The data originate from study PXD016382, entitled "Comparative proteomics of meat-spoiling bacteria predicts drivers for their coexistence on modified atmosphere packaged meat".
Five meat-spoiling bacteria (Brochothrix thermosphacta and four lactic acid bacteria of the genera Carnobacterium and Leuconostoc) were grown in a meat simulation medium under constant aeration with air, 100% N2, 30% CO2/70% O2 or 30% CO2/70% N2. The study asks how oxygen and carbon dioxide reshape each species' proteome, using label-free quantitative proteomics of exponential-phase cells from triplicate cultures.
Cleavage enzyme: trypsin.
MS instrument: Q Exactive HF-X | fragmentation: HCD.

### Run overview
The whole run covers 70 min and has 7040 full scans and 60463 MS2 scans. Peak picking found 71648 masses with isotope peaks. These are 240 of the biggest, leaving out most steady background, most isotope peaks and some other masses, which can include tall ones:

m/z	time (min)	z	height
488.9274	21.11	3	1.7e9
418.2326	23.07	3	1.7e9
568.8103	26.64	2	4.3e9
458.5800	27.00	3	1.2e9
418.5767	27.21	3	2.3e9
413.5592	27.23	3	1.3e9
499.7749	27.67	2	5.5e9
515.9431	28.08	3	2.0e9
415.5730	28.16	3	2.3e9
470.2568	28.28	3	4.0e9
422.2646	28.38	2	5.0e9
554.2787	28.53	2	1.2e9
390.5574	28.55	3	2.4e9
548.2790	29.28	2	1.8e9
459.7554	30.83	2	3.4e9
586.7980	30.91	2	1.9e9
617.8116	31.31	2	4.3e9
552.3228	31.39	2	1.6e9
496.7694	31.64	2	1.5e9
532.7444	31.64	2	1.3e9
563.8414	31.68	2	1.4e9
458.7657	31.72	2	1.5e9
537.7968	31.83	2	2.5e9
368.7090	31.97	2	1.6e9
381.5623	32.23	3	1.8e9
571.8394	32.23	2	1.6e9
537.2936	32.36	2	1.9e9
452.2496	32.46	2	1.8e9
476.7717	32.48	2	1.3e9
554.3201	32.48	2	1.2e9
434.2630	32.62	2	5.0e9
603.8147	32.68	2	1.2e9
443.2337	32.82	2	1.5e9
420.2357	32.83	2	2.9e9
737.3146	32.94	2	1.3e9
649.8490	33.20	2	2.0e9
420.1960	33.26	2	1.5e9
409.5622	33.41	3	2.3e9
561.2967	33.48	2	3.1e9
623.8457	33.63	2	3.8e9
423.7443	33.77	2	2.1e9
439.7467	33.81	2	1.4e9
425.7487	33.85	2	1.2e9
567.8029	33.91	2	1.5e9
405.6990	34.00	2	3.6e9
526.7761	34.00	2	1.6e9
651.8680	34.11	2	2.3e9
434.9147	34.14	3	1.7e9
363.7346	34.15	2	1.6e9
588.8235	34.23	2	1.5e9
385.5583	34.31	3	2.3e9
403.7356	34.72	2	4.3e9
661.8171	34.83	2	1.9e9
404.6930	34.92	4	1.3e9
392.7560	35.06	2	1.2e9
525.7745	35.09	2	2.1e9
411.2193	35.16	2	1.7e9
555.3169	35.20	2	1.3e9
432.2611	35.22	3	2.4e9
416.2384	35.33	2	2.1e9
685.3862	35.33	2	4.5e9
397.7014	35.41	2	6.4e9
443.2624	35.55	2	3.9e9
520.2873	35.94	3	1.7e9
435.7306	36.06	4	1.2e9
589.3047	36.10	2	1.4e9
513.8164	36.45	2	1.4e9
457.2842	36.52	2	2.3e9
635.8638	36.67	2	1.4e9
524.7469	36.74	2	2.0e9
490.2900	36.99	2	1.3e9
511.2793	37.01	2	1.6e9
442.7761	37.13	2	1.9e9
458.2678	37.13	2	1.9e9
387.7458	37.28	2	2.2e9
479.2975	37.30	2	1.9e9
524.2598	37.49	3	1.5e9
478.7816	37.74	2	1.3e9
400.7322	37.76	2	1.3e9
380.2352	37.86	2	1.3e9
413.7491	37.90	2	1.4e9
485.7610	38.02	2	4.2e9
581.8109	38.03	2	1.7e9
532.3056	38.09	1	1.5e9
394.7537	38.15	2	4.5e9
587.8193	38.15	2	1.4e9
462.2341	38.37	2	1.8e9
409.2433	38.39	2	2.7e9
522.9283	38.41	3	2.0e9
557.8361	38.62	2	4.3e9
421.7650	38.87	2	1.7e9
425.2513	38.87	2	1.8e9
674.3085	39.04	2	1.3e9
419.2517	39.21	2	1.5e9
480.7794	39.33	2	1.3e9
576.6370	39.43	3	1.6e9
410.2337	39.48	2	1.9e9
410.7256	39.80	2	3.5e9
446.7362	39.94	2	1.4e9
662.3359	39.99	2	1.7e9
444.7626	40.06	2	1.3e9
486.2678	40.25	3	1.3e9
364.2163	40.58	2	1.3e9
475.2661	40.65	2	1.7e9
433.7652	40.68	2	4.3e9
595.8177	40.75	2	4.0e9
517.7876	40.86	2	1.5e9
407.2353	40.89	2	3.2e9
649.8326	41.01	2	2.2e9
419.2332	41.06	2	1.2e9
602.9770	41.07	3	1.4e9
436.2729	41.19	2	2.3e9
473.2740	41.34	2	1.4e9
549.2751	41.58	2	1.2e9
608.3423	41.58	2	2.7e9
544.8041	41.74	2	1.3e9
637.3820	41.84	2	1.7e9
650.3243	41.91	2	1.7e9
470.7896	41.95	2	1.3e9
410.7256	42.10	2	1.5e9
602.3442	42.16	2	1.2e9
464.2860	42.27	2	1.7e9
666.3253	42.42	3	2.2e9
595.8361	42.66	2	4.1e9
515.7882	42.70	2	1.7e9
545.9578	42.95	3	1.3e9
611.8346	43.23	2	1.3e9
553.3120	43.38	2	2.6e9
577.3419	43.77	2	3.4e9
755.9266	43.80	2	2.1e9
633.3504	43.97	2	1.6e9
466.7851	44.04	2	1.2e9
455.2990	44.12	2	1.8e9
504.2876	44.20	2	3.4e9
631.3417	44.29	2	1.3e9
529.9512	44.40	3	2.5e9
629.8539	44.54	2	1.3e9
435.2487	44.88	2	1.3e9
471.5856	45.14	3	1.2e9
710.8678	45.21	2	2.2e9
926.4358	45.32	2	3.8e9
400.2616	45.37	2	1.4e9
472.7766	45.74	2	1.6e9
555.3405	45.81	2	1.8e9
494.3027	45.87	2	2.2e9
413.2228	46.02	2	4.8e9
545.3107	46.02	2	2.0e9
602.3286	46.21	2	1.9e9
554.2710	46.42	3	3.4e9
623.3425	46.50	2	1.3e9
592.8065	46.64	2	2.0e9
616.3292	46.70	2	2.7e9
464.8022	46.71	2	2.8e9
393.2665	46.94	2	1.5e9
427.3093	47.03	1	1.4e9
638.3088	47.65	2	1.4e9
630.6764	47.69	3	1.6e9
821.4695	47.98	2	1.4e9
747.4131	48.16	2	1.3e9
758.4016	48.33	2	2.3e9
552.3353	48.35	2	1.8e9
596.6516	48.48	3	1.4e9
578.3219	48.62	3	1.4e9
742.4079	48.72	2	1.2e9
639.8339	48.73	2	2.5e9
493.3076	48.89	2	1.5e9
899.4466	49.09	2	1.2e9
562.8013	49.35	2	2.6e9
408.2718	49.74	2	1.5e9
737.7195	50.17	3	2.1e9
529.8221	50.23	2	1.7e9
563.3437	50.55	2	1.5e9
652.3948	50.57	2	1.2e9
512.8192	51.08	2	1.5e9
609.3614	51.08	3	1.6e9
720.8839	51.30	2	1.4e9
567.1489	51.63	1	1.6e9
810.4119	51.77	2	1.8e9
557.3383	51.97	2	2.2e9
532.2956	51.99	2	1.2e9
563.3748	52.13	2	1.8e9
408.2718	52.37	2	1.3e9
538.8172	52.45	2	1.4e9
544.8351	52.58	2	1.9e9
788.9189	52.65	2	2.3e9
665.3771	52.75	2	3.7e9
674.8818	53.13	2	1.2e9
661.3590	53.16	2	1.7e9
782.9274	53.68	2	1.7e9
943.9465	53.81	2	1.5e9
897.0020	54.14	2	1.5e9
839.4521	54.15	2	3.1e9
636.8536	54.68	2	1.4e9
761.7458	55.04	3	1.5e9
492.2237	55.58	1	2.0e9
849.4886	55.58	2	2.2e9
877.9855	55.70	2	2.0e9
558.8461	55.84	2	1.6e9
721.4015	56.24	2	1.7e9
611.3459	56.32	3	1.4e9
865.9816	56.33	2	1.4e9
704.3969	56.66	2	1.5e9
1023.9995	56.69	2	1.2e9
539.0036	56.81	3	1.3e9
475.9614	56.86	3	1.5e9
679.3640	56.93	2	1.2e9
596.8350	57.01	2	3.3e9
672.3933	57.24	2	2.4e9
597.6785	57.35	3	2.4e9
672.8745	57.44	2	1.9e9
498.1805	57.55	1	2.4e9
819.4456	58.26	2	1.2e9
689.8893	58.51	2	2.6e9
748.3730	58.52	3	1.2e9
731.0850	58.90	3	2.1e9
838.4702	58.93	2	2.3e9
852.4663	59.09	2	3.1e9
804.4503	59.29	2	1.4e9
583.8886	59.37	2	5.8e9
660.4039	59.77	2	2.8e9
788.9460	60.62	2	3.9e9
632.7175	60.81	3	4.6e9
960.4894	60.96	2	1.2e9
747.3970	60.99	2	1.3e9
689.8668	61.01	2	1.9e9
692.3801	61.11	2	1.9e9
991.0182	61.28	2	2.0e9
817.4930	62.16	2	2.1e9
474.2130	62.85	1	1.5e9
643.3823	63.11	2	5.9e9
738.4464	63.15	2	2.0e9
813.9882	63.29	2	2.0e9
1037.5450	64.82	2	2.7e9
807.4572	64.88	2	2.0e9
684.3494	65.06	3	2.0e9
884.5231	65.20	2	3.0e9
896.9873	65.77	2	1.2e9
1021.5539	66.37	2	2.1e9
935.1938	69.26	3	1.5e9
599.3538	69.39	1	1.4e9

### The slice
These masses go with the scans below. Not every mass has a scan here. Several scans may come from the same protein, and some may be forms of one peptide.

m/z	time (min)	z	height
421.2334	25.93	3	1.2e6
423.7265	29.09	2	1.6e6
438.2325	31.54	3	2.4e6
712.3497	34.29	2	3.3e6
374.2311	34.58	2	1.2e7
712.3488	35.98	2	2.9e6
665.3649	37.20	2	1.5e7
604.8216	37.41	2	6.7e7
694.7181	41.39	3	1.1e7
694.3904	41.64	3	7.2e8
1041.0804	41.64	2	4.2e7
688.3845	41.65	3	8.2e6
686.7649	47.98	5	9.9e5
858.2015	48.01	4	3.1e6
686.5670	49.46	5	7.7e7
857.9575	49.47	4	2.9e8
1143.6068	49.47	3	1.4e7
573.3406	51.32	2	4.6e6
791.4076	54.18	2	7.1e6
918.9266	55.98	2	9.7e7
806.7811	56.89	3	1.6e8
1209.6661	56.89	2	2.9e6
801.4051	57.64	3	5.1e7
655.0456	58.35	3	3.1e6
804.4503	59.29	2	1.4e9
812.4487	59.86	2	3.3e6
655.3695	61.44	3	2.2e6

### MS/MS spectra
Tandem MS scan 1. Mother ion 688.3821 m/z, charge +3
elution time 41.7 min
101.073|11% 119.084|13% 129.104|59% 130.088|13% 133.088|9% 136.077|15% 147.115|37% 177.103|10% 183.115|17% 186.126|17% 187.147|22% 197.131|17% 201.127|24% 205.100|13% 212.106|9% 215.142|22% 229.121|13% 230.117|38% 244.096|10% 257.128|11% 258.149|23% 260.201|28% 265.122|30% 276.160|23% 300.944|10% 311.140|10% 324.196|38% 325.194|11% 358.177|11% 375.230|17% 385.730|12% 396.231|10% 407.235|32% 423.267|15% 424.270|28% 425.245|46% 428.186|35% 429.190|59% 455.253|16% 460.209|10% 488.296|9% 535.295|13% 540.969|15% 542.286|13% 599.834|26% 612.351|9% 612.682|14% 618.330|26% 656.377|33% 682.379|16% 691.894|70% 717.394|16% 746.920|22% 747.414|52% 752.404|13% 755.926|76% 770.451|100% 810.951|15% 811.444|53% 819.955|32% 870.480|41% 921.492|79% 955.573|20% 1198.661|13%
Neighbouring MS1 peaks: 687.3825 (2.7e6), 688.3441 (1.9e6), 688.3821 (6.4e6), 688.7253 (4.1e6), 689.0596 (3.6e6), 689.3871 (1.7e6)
Peak identities: y1 +K = 147.12; y2 +E = 276.16; y3 +V = 375.23; y7 = 770.45; y7^2 = 385.73; y9 +GK = 955.57; y11 +NE = 1198.66; y11^2 = 599.83; y12^2 +L = 656.38; y13^2 +A = 691.89; y14^2 +Q = 755.93; y15^2 +Q = 819.96; y17^3 +LT(-h2o) = 612.35; b2 +EV = 229.12; b4 +LT(-h2o) = 425.25; b7 +QQA = 752.40; y1-H2O = 129.10; y1-NH3 = 130.09; y2-H2O = 258.15; y14-H2O^2 = 746.92; y14-NH3^2 = 747.41; y15-H2O^2 = 810.95; y15-NH3^2 = 811.44; b3-H2O = 324.20; b4-H2O = 407.24; b5-H2O = 535.30; a2 = 201.13; p-H2O^3 = 682.38; int(GK) = 186.13; int(LT(-h2o)) = 197.13; int(T(-h2o)Q) = 212.11; int(NE) = 244.10; int(QQ) = 257.13; int(LT(-h2o)Q) = 325.19; int(PANI) = 396.23; immonium Q = 101.07; y17^3 13C = 612.68
Peptide call: EVLT(-h2o)QQALNEGKPANIVEK (less likely) or E(-h2o)VLTQQALNEGKPANIVEK (less likely)
The peaks do not settle the modification site.
Protein: Elongation factor Ts (tsf, A0A1D2K631), if the peptide is right

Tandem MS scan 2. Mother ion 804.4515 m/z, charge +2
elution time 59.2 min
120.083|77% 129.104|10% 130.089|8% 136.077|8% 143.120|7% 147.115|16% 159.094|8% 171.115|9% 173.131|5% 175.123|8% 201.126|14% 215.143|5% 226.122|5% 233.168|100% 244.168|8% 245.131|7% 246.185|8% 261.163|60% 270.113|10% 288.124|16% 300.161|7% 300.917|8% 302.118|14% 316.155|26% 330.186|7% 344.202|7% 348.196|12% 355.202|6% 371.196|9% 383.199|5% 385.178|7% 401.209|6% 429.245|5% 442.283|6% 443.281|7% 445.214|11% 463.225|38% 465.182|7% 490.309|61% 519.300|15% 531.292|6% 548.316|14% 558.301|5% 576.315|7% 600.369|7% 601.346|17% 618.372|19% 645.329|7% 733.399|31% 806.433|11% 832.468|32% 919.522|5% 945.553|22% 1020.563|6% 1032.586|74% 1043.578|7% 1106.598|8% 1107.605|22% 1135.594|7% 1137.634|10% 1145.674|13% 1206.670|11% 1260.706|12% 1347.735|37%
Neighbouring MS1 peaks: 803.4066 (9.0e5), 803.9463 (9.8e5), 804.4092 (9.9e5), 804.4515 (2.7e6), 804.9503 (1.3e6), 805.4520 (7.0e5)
Peak identities: y1 +K = 147.12; y2 +V = 246.19; y4 +PF = 490.31; y5 +Q = 618.37; y6 +D = 733.40; y7 +V = 832.47; y8 +L = 945.55; y9 +S = 1032.59; y10 +I = 1145.67; y11 +D = 1260.71; y12 +S = 1347.74; b2 +FL = 261.16; b3 +S = 348.20; b4 +D = 463.23; b5 +I = 576.32; y1-H2O = 129.10; y1-NH3 = 130.09; y5-NH3 = 601.35; b3-H2O = 330.19; b4-H2O = 445.21; b5-H2O = 558.30; b6-H2O = 645.33; a2 = 233.17; a5 = 548.32; int(LS-CO) = 173.13; int(LS) = 201.13; int(QP) = 226.12; int(PF) = 245.13; int(LSD) = 316.16; int(PFV) = 344.20; immonium F = 120.08
Peptide call: FLSDISLVDQPFVK (almost certain)
Protein: Elongation factor Ts (tsf, A0A1D2K631)

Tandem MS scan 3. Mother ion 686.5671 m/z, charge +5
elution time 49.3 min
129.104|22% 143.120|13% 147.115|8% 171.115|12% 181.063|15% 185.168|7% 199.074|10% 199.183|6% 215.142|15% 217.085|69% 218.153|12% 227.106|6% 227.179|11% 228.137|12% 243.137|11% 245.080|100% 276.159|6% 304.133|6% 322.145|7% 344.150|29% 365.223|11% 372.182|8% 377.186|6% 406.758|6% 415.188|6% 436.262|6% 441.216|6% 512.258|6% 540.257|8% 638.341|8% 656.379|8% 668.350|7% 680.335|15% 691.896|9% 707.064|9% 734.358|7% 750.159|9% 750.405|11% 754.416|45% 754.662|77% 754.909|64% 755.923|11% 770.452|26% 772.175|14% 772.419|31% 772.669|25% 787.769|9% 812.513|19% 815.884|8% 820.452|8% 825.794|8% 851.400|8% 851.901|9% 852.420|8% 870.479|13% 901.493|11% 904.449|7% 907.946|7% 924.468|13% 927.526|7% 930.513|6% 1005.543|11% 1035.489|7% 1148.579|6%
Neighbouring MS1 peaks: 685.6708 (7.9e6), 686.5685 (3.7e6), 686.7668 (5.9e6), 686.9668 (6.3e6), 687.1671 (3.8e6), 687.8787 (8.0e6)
Peak identities: y1 +K = 147.12; y2 +E = 276.16; y7 = 770.45; y12^2 = 656.38; y13^2 +A = 691.90; y14^2 +Q = 755.92; y16^2 +TQ = 870.48; y22^3 = 825.79; y27^3 = 1005.54; b2 +DE = 245.08; b3 +V = 344.15; b4 +A = 415.19; y1-H2O = 129.10; a2 = 217.09; int(EEL) = 372.18
Peptide call: DEVAPEELAHEKEVLTQQALNEGKPANIVEK (highly likely)
Protein: Elongation factor Ts (tsf, A0A1D2K631)

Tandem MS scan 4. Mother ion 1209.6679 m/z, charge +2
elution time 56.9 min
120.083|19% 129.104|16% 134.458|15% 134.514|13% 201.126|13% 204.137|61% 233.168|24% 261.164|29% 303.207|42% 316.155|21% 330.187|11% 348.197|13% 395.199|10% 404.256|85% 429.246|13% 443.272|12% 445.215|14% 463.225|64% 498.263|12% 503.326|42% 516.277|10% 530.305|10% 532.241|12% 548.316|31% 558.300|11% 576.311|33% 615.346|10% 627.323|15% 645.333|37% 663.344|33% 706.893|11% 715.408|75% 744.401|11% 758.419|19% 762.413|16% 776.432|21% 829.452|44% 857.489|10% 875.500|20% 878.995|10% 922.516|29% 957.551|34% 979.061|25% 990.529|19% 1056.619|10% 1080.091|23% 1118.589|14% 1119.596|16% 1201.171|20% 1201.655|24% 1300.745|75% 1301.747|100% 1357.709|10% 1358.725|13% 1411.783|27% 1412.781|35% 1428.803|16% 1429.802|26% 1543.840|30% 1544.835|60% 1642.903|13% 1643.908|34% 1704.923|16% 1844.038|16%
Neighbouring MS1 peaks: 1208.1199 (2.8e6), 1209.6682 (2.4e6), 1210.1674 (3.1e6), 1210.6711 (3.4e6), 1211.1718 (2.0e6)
Compared with scan 2, this peptide measures about 810.43 Da heavier. Recurring here: scan 2's b2, b3, b4 and b5. Moved by the same mass: scan 2's y1 to 957.55 (y9 here), y2 to 1056.62 (y10 here), y4 to 1300.75 (y12 here), y5 to 1428.80 (y13 here), y6 to 1543.84 (y14 here).
Peak identities: y2 +GK = 204.14; y3 +V = 303.21; y4 +T = 404.26; y5 +V = 503.33; y7 +PD = 715.41; y8 +N = 829.45; y9 +K = 957.55; y10 +V = 1056.62; y12 +PF = 1300.75; y13 +Q = 1428.80; y14 +D = 1543.84; y15 +V = 1642.90; b2 +FL = 261.16; b3 +S = 348.20; b4 +D = 463.23; b5 +I = 576.31; b6 +S = 663.34; b7 +L = 776.43; b8 +V = 875.50; b9 +D = 990.53; b10 +Q = 1118.59; y1-H2O = 129.10; y13-NH3 = 1411.78; b3-H2O = 330.19; b4-H2O = 445.22; b5-H2O = 558.30; b6-H2O = 645.33; b7-H2O = 758.42; b8-H2O = 857.49; a2 = 233.17; a5 = 548.32; int(LS) = 201.13; int(LSD) = 316.16; immonium F = 120.08; b10 13C = 1119.60; y12 13C = 1301.75; y13-NH3 13C = 1412.78; y13 13C = 1429.80
Peptide call: FLSDISLVDQPFVKNPDVTVGK (almost certain)
Protein: Elongation factor Ts (tsf, A0A1D2K631)

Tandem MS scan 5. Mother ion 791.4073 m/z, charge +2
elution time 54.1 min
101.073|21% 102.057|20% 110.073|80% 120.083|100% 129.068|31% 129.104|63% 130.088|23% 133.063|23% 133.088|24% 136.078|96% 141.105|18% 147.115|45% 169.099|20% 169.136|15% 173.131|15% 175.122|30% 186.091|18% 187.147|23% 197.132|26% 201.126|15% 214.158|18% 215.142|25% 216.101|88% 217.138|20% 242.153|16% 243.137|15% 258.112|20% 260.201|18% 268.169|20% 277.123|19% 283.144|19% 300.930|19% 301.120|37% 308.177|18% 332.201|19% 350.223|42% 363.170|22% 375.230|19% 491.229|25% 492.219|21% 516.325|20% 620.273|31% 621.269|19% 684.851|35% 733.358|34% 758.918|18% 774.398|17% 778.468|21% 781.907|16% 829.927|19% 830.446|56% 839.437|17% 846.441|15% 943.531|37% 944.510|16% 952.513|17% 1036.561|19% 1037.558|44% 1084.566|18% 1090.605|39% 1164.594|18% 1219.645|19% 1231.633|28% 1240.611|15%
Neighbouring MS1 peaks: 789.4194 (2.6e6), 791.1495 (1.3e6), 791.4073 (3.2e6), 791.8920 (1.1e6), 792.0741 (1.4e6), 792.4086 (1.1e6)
Peak identities: y1 +K = 147.12; y2 +L = 260.20; y3 +D = 375.23; y7 = 830.45; y8 +L = 943.53; y9 +F = 1090.61; y10 +E = 1219.65; b2 +TN = 216.10; b3 +F = 363.17; b4 +E = 492.22; y1-H2O = 129.10; y1-NH3 = 130.09; b5-H2O = 621.27; immonium Q = 101.07; immonium E = 102.06; immonium F = 120.08
Peptide call: TNFEFLNQNVDLK (almost certain)
Protein: DUF2140 domain-containing protein (CNY62_10925, A0A291KI10)

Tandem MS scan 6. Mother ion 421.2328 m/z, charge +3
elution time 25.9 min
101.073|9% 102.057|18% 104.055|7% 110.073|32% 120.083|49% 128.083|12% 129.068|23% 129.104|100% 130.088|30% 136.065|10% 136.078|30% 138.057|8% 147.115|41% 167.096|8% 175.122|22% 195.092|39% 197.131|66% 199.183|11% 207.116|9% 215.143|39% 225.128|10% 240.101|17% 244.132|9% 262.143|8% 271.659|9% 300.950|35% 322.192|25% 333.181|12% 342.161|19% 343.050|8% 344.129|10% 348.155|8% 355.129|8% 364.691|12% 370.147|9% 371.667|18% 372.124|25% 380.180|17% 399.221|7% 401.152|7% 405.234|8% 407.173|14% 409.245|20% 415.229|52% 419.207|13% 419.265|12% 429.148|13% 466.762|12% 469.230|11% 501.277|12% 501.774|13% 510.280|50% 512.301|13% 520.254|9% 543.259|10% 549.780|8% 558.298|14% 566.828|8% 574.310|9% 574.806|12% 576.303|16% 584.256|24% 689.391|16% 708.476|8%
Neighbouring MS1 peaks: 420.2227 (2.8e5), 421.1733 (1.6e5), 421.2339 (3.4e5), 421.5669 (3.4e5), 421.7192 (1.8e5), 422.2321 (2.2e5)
Peak identities: y1 +K = 147.12; y2 +D = 262.14; y3 +A = 333.18; y3^2 = 167.10; y5 +DK = 576.30; y6 +I = 689.39; y7^2 +K = 409.25; y8^2 +D = 466.76; y9^2 +S = 510.28; y10^2 +L = 566.83; y1-H2O = 129.10; y1-NH3 = 130.09; y2-H2O = 244.13; y5-H2O = 558.30; y9-H2O^2 = 501.28; b2-H2O = 225.13; b10-NH3^2 = 549.78; a1 = 102.06; a2 = 215.14; p-H2O^3 = 415.23; y9-H2O^2 13C = 501.77
Peptide call: ELSDKIDKADK (almost certain)
Protein: Uncharacterized protein (BTBSAS_10152, A0A2X0QBR7)

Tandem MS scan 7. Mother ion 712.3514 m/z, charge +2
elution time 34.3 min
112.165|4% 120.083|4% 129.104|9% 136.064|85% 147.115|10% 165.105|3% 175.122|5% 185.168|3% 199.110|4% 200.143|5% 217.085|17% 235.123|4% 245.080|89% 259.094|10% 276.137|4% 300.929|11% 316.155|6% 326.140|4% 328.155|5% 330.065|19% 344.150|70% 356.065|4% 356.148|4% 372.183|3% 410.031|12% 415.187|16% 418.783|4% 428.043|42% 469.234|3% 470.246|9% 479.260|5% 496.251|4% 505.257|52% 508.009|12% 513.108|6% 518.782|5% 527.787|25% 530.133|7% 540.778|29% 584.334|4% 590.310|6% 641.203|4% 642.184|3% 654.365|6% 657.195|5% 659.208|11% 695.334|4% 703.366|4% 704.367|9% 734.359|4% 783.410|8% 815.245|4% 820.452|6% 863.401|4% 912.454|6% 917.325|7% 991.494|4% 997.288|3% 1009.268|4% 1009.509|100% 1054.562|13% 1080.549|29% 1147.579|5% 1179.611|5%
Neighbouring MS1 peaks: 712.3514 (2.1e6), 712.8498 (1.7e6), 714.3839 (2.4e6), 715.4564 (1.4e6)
Against scan 3, the neutral mass is about 2005.11 Da lighter. Recurring here: scan 3's b2, b3, b4 and y1.
Peak identities: y1 +K = 147.12; y3 +H(cam)E = 470.25; y5 +LA = 654.37; y6 +E = 783.41; y7 +E = 912.45; y8 +P = 1009.51; y8^2 = 505.26; y9 +A = 1080.55; y9^2 = 540.78; y10 +V = 1179.61; y10^2 = 590.31; b2 +DE = 245.08; b3 +V = 344.15; b4 +A = 415.19; y1-H2O = 129.10; y8-H2O = 991.49; y8-H2O^2 = 496.25; b3-H2O = 326.14; a2 = 217.09; a3 = 316.16; int(EE) = 259.09; int(PEE) = 356.15; int(EEL) = 372.18; int(PEEL) = 469.23; int(PEELAH(cam)) = 734.36
Peptide call: DEVAPEELAH(cam)EK (about even) or DEVAPEELAHE(cam)K (less likely)
The peaks do not settle the modification site.
Protein: Elongation factor Ts (tsf, A0A1D2K631), if the peptide is right

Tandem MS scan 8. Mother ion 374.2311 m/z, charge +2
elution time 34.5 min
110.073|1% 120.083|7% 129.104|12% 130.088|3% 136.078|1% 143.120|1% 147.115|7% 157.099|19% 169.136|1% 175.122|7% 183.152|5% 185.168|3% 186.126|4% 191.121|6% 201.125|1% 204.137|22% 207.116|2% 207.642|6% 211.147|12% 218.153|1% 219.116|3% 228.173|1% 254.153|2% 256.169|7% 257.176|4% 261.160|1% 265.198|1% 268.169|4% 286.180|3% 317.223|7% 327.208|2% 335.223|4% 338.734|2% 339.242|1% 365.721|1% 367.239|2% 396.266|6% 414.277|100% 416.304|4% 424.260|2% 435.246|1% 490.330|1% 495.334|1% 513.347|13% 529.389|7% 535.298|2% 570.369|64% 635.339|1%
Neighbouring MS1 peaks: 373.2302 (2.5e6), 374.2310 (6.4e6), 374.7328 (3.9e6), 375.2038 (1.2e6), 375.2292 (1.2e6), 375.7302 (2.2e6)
Peak identities: y1 +K = 147.12; y3 +AV = 317.22; y5 +MS = 535.30; y1-NH3 = 130.09; a2 = 185.17
Peptide call: LVMSAVK (highly likely)
Protein: DUF2140 domain-containing protein (CNY62_10925, A0A291KI10)

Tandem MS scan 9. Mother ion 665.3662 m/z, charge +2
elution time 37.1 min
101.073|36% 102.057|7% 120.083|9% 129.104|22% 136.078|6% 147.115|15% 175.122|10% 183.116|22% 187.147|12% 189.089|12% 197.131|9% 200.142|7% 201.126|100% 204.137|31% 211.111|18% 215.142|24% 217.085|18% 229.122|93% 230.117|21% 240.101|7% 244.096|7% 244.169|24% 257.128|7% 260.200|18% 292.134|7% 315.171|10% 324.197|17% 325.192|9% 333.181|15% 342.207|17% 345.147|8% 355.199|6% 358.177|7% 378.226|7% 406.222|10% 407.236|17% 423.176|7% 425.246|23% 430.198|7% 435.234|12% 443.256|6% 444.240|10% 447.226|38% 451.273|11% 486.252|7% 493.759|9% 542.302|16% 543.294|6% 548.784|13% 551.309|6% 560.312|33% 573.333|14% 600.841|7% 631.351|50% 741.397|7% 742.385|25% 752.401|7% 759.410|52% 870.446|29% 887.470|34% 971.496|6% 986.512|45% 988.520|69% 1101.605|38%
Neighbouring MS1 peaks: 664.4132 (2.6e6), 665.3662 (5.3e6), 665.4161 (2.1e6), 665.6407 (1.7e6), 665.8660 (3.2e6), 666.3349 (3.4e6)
Peak identities: y1 +K = 147.12; y2 +G = 204.14; y3 +E = 333.18; y4 +N = 447.23; y5 +L = 560.31; y6 +A = 631.35; y7 +Q = 759.41; y8 +Q = 887.47; y8^2 = 444.24; y9 +T = 988.52; y10 +L = 1101.61; y10^2 = 551.31; y11^2 +V = 600.84; b2 +EV = 229.12; b3 +L = 342.21; b4 +T = 443.26; y1-H2O = 129.10; y3-H2O = 315.17; y4-NH3 = 430.20; y5-H2O = 542.30; y7-H2O = 741.40; y7-NH3 = 742.39; y8-NH3 = 870.45; y8-H2O^2 = 435.23; y9-NH3 = 971.50; y9-NH3^2 = 486.25; b2-H2O = 211.11; b3-H2O = 324.20; b4-H2O = 425.25; b7-H2O = 752.40; a1 = 102.06; a2 = 201.13; int(LT-CO) = 187.15; int(LT-H2O) = 197.13; int(LT) = 215.14; int(TQ) = 230.12; int(NE) = 244.10; int(QQ) = 257.13; int(TQQ) = 358.18; immonium Q = 101.07
Peptide call: EVLTQQALNEGK (almost certain)
Protein: Elongation factor Ts (tsf, A0A1D2K631)

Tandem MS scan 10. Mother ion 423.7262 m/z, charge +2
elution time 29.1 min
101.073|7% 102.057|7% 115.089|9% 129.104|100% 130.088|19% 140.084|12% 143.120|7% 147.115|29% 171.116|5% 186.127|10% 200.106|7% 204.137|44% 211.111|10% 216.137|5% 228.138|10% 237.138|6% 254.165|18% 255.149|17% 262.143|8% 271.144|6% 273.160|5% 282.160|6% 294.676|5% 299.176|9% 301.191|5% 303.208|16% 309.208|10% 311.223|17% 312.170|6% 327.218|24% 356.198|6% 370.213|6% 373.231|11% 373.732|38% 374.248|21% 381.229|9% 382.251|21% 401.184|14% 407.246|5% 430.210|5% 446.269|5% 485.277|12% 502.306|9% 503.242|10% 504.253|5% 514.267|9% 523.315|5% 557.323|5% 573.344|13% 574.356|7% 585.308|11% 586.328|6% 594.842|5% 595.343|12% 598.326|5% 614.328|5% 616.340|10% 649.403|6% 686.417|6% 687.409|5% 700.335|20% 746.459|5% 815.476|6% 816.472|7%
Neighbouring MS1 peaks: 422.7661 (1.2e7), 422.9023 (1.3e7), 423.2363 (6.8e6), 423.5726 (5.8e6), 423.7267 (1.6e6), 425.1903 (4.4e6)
Peak identities: y1 +K = 147.12; y2 +D = 262.14; y4 +LA = 446.27; b3 +EDR = 401.18; b4 +L = 514.27; b5 +A = 585.31; b6 +D = 700.34; y1-H2O = 129.10; y1-NH3 = 130.09; a1 = 102.06
Peptide call: EDRLADK (highly likely)
Protein: Uncharacterized protein (BTBSAS_10152, A0A2X0QBR7)

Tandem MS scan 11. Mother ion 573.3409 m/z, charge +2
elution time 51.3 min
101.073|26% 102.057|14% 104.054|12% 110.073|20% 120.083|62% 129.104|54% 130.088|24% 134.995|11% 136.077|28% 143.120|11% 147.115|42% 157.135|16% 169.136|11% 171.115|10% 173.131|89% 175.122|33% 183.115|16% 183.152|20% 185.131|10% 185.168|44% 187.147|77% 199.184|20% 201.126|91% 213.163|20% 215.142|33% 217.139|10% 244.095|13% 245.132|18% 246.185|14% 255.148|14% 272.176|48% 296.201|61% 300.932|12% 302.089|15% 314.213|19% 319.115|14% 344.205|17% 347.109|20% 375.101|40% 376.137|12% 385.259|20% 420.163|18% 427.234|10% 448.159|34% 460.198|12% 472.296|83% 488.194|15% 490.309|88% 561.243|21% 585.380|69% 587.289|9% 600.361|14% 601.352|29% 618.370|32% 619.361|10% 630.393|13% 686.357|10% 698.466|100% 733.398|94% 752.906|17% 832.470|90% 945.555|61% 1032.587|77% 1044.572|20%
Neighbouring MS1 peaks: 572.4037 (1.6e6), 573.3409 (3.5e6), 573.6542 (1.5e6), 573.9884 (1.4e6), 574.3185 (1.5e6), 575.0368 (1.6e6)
Relative to scan 2, this peptide measures about 462.22 Da lighter. Recurring here: scan 2's y1, y2, y4, y5, y6, y7, y8 and y9.
Peak identities: y1 +K = 147.12; y2 +V = 246.19; y4 +PF = 490.31; y5 +Q = 618.37; y6 +D = 733.40; y7 +V = 832.47; y8 +L = 945.56; y9 +S = 1032.59; b2 +IS = 201.13; b3 +L = 314.21; y1-H2O = 129.10; y1-NH3 = 130.09; y4-H2O = 472.30; b2-H2O = 183.12; b3-H2O = 296.20; a2 = 173.13; int(LV-CO) = 185.17; int(LV) = 213.16; int(DQ) = 244.10; int(PF) = 245.13; immonium Q = 101.07; immonium F = 120.08
Peptide call: ISLVDQPFVK (almost certain)
Protein: Elongation factor Ts (tsf, A0A1D2K631)

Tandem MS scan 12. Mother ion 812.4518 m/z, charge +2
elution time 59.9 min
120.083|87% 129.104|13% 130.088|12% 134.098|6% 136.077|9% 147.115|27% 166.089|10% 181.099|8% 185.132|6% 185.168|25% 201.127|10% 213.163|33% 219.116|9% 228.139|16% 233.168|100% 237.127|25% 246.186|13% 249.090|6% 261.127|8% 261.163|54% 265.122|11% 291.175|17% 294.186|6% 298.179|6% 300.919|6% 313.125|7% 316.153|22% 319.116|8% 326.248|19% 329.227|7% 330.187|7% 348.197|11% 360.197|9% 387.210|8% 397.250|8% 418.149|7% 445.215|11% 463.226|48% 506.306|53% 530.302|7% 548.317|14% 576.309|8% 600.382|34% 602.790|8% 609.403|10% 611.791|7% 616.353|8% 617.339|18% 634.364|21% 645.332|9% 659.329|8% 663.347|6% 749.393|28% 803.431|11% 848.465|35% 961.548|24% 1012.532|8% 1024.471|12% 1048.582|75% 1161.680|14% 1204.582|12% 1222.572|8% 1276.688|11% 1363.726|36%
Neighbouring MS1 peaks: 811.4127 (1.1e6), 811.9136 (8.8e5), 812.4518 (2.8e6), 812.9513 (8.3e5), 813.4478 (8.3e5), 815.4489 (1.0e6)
Compared with scan 2, this peptide measures about 16.00 Da heavier. Recurring here: that scan's b2, b3, b4, b5, y1 and y2. Moved by the same mass: that scan's y4 to 506.31, y5 to 634.36, y6 to 749.39, y7 to 848.47, y8 to 961.55.
Peak identities: y1 +K = 147.12; y2 +V = 246.19; y4 +P(ox)F = 506.31; y5 +Q = 634.36; y6 +D = 749.39; y7 +V = 848.47; y8 +L = 961.55; y9 +S = 1048.58; y11 +DI = 1276.69; y12 +S = 1363.73; b2 +FL = 261.16; b3 +S = 348.20; b4 +D = 463.23; b5 +I = 576.31; b6 +S = 663.35; y1-H2O = 129.10; y1-NH3 = 130.09; y5-NH3 = 617.34; b3-H2O = 330.19; b4-H2O = 445.22; b6-H2O = 645.33; a2 = 233.17; a5 = 548.32; int(LV-CO) = 185.17; int(LS) = 201.13; int(LV) = 213.16; int(P(ox)F) = 261.13; int(LSD) = 316.15; int(P(ox)FV) = 360.20; immonium F = 120.08
Peptide call: FLSDISLVDQP(ox)FVK (more likely than not)
Protein: Elongation factor Ts (tsf, A0A1D2K631), if the peptide is right

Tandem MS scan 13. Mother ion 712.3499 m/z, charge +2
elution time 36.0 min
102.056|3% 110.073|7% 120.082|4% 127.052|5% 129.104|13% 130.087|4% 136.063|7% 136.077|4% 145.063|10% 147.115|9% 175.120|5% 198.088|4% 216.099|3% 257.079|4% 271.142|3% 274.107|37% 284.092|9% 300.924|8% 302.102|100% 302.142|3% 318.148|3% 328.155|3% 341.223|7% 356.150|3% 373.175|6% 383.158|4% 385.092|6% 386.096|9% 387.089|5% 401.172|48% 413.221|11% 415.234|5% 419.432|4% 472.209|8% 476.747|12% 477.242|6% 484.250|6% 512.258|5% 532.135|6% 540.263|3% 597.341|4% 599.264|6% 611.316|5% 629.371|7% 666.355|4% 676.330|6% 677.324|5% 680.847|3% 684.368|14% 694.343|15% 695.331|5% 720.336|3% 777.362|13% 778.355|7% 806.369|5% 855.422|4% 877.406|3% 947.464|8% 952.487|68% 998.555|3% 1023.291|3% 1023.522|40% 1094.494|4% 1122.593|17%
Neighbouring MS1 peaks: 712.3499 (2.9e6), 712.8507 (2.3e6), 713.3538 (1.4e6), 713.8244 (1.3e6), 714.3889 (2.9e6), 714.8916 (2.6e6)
Peak identities: y1 +K = 147.12; y3 +HE = 413.22; y4 +A = 484.25; y5 +L = 597.34; y7 +EE = 855.42; y8 +P = 952.49; y8^2 = 476.75; y9 +A = 1023.52; y9^2 = 512.26; y10 +V = 1122.59; b2 +(cam)-DE = 302.10; b3 +V = 401.17; b4 +A = 472.21; y1-H2O = 129.10; y1-NH3 = 130.09; b2-H2O = 284.09; b3-H2O = 383.16; a1 = 145.06; a2 = 274.11; a3 = 373.18; int(PEE) = 356.15; immonium E = 102.06; immonium H = 110.07
Peptide call: (cam)-DEVAPEELAHEK (less likely) or DE(cam)VAPEELAHEK (less likely) or D(cam)EVAPEELAHEK (less likely)
The peaks do not settle the modification site.
Protein: Elongation factor Ts (tsf, A0A1D2K631), if the peptide is right

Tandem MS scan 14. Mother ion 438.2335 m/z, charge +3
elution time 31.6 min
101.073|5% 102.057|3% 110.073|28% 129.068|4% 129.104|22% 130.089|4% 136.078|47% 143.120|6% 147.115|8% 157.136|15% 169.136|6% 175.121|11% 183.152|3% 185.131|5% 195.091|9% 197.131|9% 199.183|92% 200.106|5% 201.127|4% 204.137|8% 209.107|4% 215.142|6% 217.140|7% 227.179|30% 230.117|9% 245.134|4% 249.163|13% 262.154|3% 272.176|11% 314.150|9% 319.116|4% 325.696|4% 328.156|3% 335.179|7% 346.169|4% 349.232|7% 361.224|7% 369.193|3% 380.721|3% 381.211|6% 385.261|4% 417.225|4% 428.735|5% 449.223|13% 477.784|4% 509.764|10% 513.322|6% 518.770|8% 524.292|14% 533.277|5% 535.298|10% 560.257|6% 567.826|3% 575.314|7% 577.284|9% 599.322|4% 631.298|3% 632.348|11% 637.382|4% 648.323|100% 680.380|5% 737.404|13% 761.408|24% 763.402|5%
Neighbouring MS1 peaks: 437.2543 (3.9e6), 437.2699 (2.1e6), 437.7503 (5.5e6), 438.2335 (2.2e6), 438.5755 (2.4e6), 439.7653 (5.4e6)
Peak identities: y1 +R = 175.12; y2 +P = 272.18; y3 +I = 385.26; y4 +Q = 513.32; y5^2 +H = 325.70; y8^2 +EEQ = 518.77; y9^2 +L = 575.31; y6-NH3^2 = 381.21; y8-H2O^2 = 509.76; a2 = 249.16; immonium Q = 101.07; immonium E = 102.06; immonium H = 110.07; immonium Y = 136.08
Peptide call: YLEEQHQIPR (almost certain)
Protein: Dephospho-CoA kinase (CNY62_04655, A0A1D2K9G4)

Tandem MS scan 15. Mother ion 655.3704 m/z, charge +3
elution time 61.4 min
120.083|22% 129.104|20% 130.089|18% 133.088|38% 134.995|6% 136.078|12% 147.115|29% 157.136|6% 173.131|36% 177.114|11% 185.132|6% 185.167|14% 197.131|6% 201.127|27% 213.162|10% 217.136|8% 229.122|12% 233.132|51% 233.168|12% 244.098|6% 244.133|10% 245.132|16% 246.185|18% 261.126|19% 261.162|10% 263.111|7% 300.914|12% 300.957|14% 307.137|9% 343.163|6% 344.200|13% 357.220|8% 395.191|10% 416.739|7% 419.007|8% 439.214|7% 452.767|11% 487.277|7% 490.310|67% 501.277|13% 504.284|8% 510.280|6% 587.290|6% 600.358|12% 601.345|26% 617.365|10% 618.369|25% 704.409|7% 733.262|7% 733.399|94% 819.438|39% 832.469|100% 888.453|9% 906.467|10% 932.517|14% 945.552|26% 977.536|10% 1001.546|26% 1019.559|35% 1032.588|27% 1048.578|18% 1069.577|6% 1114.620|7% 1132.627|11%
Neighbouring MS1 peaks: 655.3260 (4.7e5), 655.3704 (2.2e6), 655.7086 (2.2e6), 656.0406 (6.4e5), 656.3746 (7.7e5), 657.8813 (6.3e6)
Against scan 2, this peptide measures about 356.20 Da heavier. Recurring here: that scan's y1, y2, y4, y5, y6, y7, y8 and y9. Moved by the same mass: that scan's b2 to 617.37 (b5 here), b3 to 704.41 (b6 here), b4 to 819.44 (b7 here), b5 to 932.52 (b8 here).
Peak identities: y1 +K = 147.12; y2 +V = 246.19; y3^2 +F = 197.13; y4 +P = 490.31; y5 +Q = 618.37; y6 +D = 733.40; y7 +V = 832.47; y7^2 = 416.74; y8 +L = 945.55; y9 +S = 1032.59; b2 +LN(deam) = 229.12; b3 +K = 357.22; b4 +F = 504.28; b5 +L = 617.37; b6 +S = 704.41; b7 +D = 819.44; b8 +I = 932.52; b9 +S = 1019.56; b9^2 = 510.28; b10 +L = 1132.63; y1-H2O = 129.10; y1-NH3 = 130.09; y5-NH3 = 601.35; b4-NH3^2 = 244.13; b5-NH3 = 600.36; b6-NH3^2 = 344.20; b9-H2O = 1001.55; b9-H2O^2 = 501.28; b10-H2O = 1114.62; a2 = 201.13; int(LV-CO) = 185.17; int(LV) = 213.16; int(PF-CO) = 217.14; int(FL-CO) = 233.17; int(DQ) = 244.10; int(PF) = 245.13; int(FL) = 261.16; immonium F = 120.08
Peptide call: LN(deam)KFLSDISLVDQPFVK (almost certain)
Protein: Elongation factor Ts (tsf, A0A1D2K631)

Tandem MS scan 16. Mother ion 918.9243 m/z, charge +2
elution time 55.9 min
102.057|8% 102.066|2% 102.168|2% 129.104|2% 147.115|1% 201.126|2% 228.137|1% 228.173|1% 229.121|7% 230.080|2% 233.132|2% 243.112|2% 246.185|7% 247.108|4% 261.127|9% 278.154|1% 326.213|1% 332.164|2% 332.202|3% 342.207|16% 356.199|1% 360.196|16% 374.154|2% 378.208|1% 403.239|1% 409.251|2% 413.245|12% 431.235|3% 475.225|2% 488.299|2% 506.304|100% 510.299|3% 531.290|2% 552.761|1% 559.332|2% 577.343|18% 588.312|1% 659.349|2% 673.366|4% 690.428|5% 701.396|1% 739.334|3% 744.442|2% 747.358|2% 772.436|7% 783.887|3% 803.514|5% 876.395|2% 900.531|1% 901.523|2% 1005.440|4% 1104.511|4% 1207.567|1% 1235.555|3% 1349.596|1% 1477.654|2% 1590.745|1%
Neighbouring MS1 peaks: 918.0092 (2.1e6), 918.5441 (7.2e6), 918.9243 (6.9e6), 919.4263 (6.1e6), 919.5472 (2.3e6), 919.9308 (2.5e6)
Peak identities: y2 +NN = 247.11; y3 +I = 360.20; b6 = 747.36; b7 +E = 876.40; b8 +E = 1005.44; b9 +V = 1104.51; b9^2 = 552.76; b10 +M = 1235.56; b11 +N = 1349.60; b12 +Q = 1477.65; b12^2 = 739.33; b13 +I = 1590.75; y2-NH3 = 230.08; immonium E = 102.06
Peptide call: REENFAEEVMNQINN (highly likely)
Protein: Elongation factor Ts (tsf, A0A1D2K631)

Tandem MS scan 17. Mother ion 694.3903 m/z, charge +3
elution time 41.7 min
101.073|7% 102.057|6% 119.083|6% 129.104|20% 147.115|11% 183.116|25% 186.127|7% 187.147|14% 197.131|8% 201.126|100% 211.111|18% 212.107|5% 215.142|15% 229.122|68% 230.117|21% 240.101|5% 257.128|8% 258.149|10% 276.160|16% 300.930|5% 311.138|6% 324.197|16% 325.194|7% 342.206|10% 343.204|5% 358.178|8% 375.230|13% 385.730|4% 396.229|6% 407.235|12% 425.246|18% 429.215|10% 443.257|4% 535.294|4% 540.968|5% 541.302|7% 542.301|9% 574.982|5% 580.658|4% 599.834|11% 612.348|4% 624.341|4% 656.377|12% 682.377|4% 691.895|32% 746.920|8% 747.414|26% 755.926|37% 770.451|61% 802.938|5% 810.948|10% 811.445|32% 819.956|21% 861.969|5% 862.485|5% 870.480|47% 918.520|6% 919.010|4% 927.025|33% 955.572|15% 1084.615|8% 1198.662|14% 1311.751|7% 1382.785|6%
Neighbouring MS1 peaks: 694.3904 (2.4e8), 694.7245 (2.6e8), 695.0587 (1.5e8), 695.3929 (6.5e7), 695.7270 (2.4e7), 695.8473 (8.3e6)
Against scan 9, the neutral mass is about 751.43 Da heavier. Recurring here: scan 9's b2, b3, b4 and y1. Shifted by that mass: scan 9's y2 to 955.57 (y9 here), y3 to 1084.62 (y10 here), y4 to 1198.66 (y11 here), y5 to 1311.75 (y12 here), y6 to 1382.79 (y13 here).
Peak identities: y1 +K = 147.12; y2 +E = 276.16; y3 +V = 375.23; y7 = 770.45; y7^2 = 385.73; y9 +GK = 955.57; y10 +E = 1084.62; y11 +N = 1198.66; y11^2 = 599.83; y12 +L = 1311.75; y12^2 = 656.38; y13 +A = 1382.79; y13^2 = 691.90; y14^2 +Q = 755.93; y15^2 +Q = 819.96; y16^2 +T = 870.48; y16^3 = 580.66; y17^2 +L = 927.03; b2 +EV = 229.12; b3 +L = 342.21; b4 +T = 443.26; y1-H2O = 129.10; y2-H2O = 258.15; y14-H2O^2 = 746.92; y14-NH3^2 = 747.41; y15-H2O^2 = 810.95; y15-NH3^2 = 811.45; y16-NH3^2 = 861.97; b2-H2O = 211.11; b3-H2O = 324.20; b4-H2O = 425.25; a1 = 102.06; a2 = 201.13; int(GK) = 186.13; int(LT-CO) = 187.15; int(LT-H2O) = 197.13; int(TQ-H2O) = 212.11; int(LT) = 215.14; int(TQ) = 230.12; int(QQ) = 257.13; int(LTQ-H2O) = 325.19; int(LTQ) = 343.20; int(TQQ) = 358.18; int(PANI) = 396.23; int(TQQA) = 429.22; int(PANIVE) = 624.34; immonium Q = 101.07
Peptide call: EVLTQQALNEGKPANIVEK (almost certain)
Protein: Elongation factor Ts (tsf, A0A1D2K631)

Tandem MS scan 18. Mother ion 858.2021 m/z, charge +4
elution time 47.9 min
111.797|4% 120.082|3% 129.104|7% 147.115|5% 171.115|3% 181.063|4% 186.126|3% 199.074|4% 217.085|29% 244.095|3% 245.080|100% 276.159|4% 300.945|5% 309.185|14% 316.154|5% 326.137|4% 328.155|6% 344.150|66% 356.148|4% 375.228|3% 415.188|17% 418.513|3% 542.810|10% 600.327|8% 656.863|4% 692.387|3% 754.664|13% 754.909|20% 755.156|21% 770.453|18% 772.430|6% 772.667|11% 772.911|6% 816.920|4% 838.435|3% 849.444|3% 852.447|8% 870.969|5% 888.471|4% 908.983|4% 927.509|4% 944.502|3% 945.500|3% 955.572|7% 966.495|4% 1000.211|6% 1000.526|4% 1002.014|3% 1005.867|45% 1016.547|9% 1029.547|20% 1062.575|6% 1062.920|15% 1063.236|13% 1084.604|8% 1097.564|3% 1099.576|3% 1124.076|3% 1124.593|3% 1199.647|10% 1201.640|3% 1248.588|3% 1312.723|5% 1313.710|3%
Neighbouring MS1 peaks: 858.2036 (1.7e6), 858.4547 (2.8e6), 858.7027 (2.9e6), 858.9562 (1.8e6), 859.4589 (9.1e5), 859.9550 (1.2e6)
Against scan 3, the neutral mass is about 0.98 Da heavier. Shared peaks include scan 3's b2, b3, b4, y1, y2 and y7. Moved by the same mass, divided by the ion's charge: scan 3's y12^2 to 656.86, y13^2 to 692.39, y16^2 to 870.97, y27^3 to 1005.87.
Peak identities: y1 +K = 147.12; y2 +E = 276.16; y3 +V = 375.23; y7 = 770.45; y9 +GK = 955.57; y10 +E = 1084.60; y10^2 = 542.81; y11 +N(deam) = 1199.65; y11^2 = 600.33; y12 +L = 1312.72; y12^2 = 656.86; y13^2 +A = 692.39; y16^2 +TQQ = 870.97; y17^2 +L = 927.51; y27^3 = 1005.87; y28^3 +A = 1029.55; y29^3 +V = 1062.58; b2 +DE = 245.08; b3 +V = 344.15; b4 +A = 415.19; y1-H2O = 129.10; b3-H2O = 326.14; a2 = 217.09; a3 = 316.15; int(VA) = 171.12; int(GK) = 186.13; int(PEE) = 356.15
Peptide call: DEVAPEELAHEKEVLTQQALN(deam)EGKPANIVEK (highly likely)
Protein: Elongation factor Ts (tsf, A0A1D2K631)

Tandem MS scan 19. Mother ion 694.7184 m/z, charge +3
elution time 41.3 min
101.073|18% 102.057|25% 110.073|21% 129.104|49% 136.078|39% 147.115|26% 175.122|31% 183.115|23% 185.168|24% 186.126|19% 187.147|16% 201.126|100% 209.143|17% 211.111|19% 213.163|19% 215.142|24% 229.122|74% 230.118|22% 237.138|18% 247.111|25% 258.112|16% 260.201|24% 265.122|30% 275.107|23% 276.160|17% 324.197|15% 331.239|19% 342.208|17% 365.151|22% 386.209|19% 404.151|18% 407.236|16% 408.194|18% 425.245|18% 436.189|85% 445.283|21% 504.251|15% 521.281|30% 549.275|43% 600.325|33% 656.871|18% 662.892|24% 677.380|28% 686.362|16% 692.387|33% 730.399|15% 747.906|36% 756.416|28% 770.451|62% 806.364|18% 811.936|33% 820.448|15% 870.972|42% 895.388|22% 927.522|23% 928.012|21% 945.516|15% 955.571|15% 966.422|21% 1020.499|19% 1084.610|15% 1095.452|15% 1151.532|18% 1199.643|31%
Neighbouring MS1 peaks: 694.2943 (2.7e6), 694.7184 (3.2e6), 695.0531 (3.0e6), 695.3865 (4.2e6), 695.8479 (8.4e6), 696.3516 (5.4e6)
Compared with scan 17, the neutral mass is about 0.98 Da heavier. Shared peaks include that scan's b2, b3, y1, y2, y7, y9 and y10. Moved by the same mass, divided by the ion's charge: that scan's y11 to 1199.64, y11^2 to 600.33, y12^2 to 656.87, y13^2 to 692.39, y14^2 to 756.42.
Peak identities: y1 +K = 147.12; y2 +E = 276.16; y7 = 770.45; y9 +GK = 955.57; y10 +E = 1084.61; y11 +N(deam) = 1199.64; y11^2 = 600.33; y12^2 +L = 656.87; y13^2 +A = 692.39; y14^2 +Q = 756.42; y15^2 +Q = 820.45; y16^2 +T = 870.97; y17^2 +L = 927.52; b2 +EV = 229.12; b3 +L = 342.21; y1-H2O = 129.10; y14-NH3^2 = 747.91; y15-NH3^2 = 811.94; b2-H2O = 211.11; b3-H2O = 324.20; b4-H2O = 425.25; a1 = 102.06; a2 = 201.13; immonium Q = 101.07
Peptide call: EVLTQQALN(deam)EGKPANIVEK (almost certain)
Protein: Elongation factor Ts (tsf, A0A1D2K631)

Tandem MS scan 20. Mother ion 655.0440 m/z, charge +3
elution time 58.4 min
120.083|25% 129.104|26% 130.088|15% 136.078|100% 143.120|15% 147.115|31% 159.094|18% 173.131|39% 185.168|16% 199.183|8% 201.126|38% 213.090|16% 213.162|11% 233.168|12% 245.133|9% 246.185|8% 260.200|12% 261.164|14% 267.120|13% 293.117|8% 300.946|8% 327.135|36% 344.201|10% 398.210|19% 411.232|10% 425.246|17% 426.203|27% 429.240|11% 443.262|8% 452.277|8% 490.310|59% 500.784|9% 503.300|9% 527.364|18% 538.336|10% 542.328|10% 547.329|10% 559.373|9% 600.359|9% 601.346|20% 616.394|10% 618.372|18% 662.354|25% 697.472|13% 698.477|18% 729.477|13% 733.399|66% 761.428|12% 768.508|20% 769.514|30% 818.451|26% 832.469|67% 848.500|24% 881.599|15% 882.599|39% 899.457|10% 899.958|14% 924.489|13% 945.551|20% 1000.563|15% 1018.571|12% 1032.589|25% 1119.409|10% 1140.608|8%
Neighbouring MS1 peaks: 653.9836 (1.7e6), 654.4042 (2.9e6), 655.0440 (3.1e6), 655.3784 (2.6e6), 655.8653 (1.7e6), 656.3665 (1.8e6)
Against scan 15, this peptide measures about 0.98 Da lighter. Recurring here: that scan's y1, y2, y4, y5, y6, y7, y8 and y9. Shifted by that mass: that scan's b4 to 503.30, b5 to 616.39, b7 to 818.45, b9 to 1018.57.
Peak identities: y1 +K = 147.12; y2 +V = 246.19; y4 +PF = 490.31; y5 +Q = 618.37; y6 +D = 733.40; y7 +V = 832.47; y8 +L = 945.55; y9 +S = 1032.59; b4 = 503.30; b5 +L = 616.39; b7 +SD = 818.45; b9 +IS = 1018.57; y1-H2O = 129.10; y1-NH3 = 130.09; y5-NH3 = 601.35; b9-H2O = 1000.56; b9-H2O^2 = 500.78; int(PFV) = 344.20; int(LSDI) = 429.24; immonium F = 120.08
Peptide call: LNKFLSDISLVDQPFVK (almost certain)
Protein: Elongation factor Ts (tsf, A0A1D2K631)

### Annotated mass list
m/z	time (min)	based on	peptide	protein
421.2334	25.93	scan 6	ELSDKIDKADK	Uncharacterized protein (A0A2X0QBR7)
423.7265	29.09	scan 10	EDRLADK	Uncharacterized protein (A0A2X0QBR7)
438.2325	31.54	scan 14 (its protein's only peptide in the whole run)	YLEEQHQIPR	Dephospho-CoA kinase (A0A1D2K9G4) (rests on one peptide)
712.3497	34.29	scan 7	DEVAPEELAH(cam)EK (uncertain)	tsf, if the peptide is right
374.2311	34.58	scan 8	LVMSAVK	DUF2140 domain-containing protein (A0A291KI10)
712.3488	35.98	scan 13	(cam)-DEVAPEELAHEK (only a guess)	tsf, if the peptide is right
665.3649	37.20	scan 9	EVLTQQALNEGK	tsf
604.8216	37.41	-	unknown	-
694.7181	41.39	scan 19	EVLTQQALN(deam)EGKPANIVEK	tsf
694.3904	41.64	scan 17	EVLTQQALNEGKPANIVEK	tsf
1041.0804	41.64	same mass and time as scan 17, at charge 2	EVLTQQALNEGKPANIVEK	tsf
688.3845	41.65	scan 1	EVLT(-h2o)QQALNEGKPANIVEK (only a guess)	tsf, if the peptide is right
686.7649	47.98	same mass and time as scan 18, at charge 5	DEVAPEELAHEKEVLTQQALN(deam)EGKPANIVEK	tsf
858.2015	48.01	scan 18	DEVAPEELAHEKEVLTQQALN(deam)EGKPANIVEK	tsf
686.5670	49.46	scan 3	DEVAPEELAHEKEVLTQQALNEGKPANIVEK	tsf
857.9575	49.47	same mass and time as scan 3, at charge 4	DEVAPEELAHEKEVLTQQALNEGKPANIVEK	tsf
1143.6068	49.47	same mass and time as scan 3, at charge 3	DEVAPEELAHEKEVLTQQALNEGKPANIVEK	tsf
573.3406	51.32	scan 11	ISLVDQPFVK	tsf
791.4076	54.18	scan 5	TNFEFLNQNVDLK	DUF2140 domain-containing protein (A0A291KI10)
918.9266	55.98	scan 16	REENFAEEVMNQINN	tsf
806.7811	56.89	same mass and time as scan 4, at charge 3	FLSDISLVDQPFVKNPDVTVGK	tsf
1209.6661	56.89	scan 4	FLSDISLVDQPFVKNPDVTVGK	tsf
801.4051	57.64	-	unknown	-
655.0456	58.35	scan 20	LNKFLSDISLVDQPFVK	tsf
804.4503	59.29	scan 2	FLSDISLVDQPFVK	tsf
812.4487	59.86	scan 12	FLSDISLVDQP(ox)FVK (uncertain)	tsf, if the peptide is right
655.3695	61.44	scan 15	LN(deam)KFLSDISLVDQPFVK	tsf

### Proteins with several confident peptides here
- Scans 2, 3, 4, 9, 11, 15, 16, 17, 18, 19 and 20: 8 peptides of Elongation factor Ts (tsf, A0A1D2K631). These scans cover residues 196-226, 232-256 and 280-294 of its 294 residues. Scans 1, 7, 12 and 13 may belong here too.
- Scans 5 and 8: 2 peptides of DUF2140 domain-containing protein (CNY62_10925, A0A291KI10). These scans cover residues 98-110 and 141-147 of its 201 residues.
- Scans 6 and 10: 2 peptides of Uncharacterized protein (BTBSAS_10152, A0A2X0QBR7). These scans cover residues 58-64 and 207-217 of its 229 residues.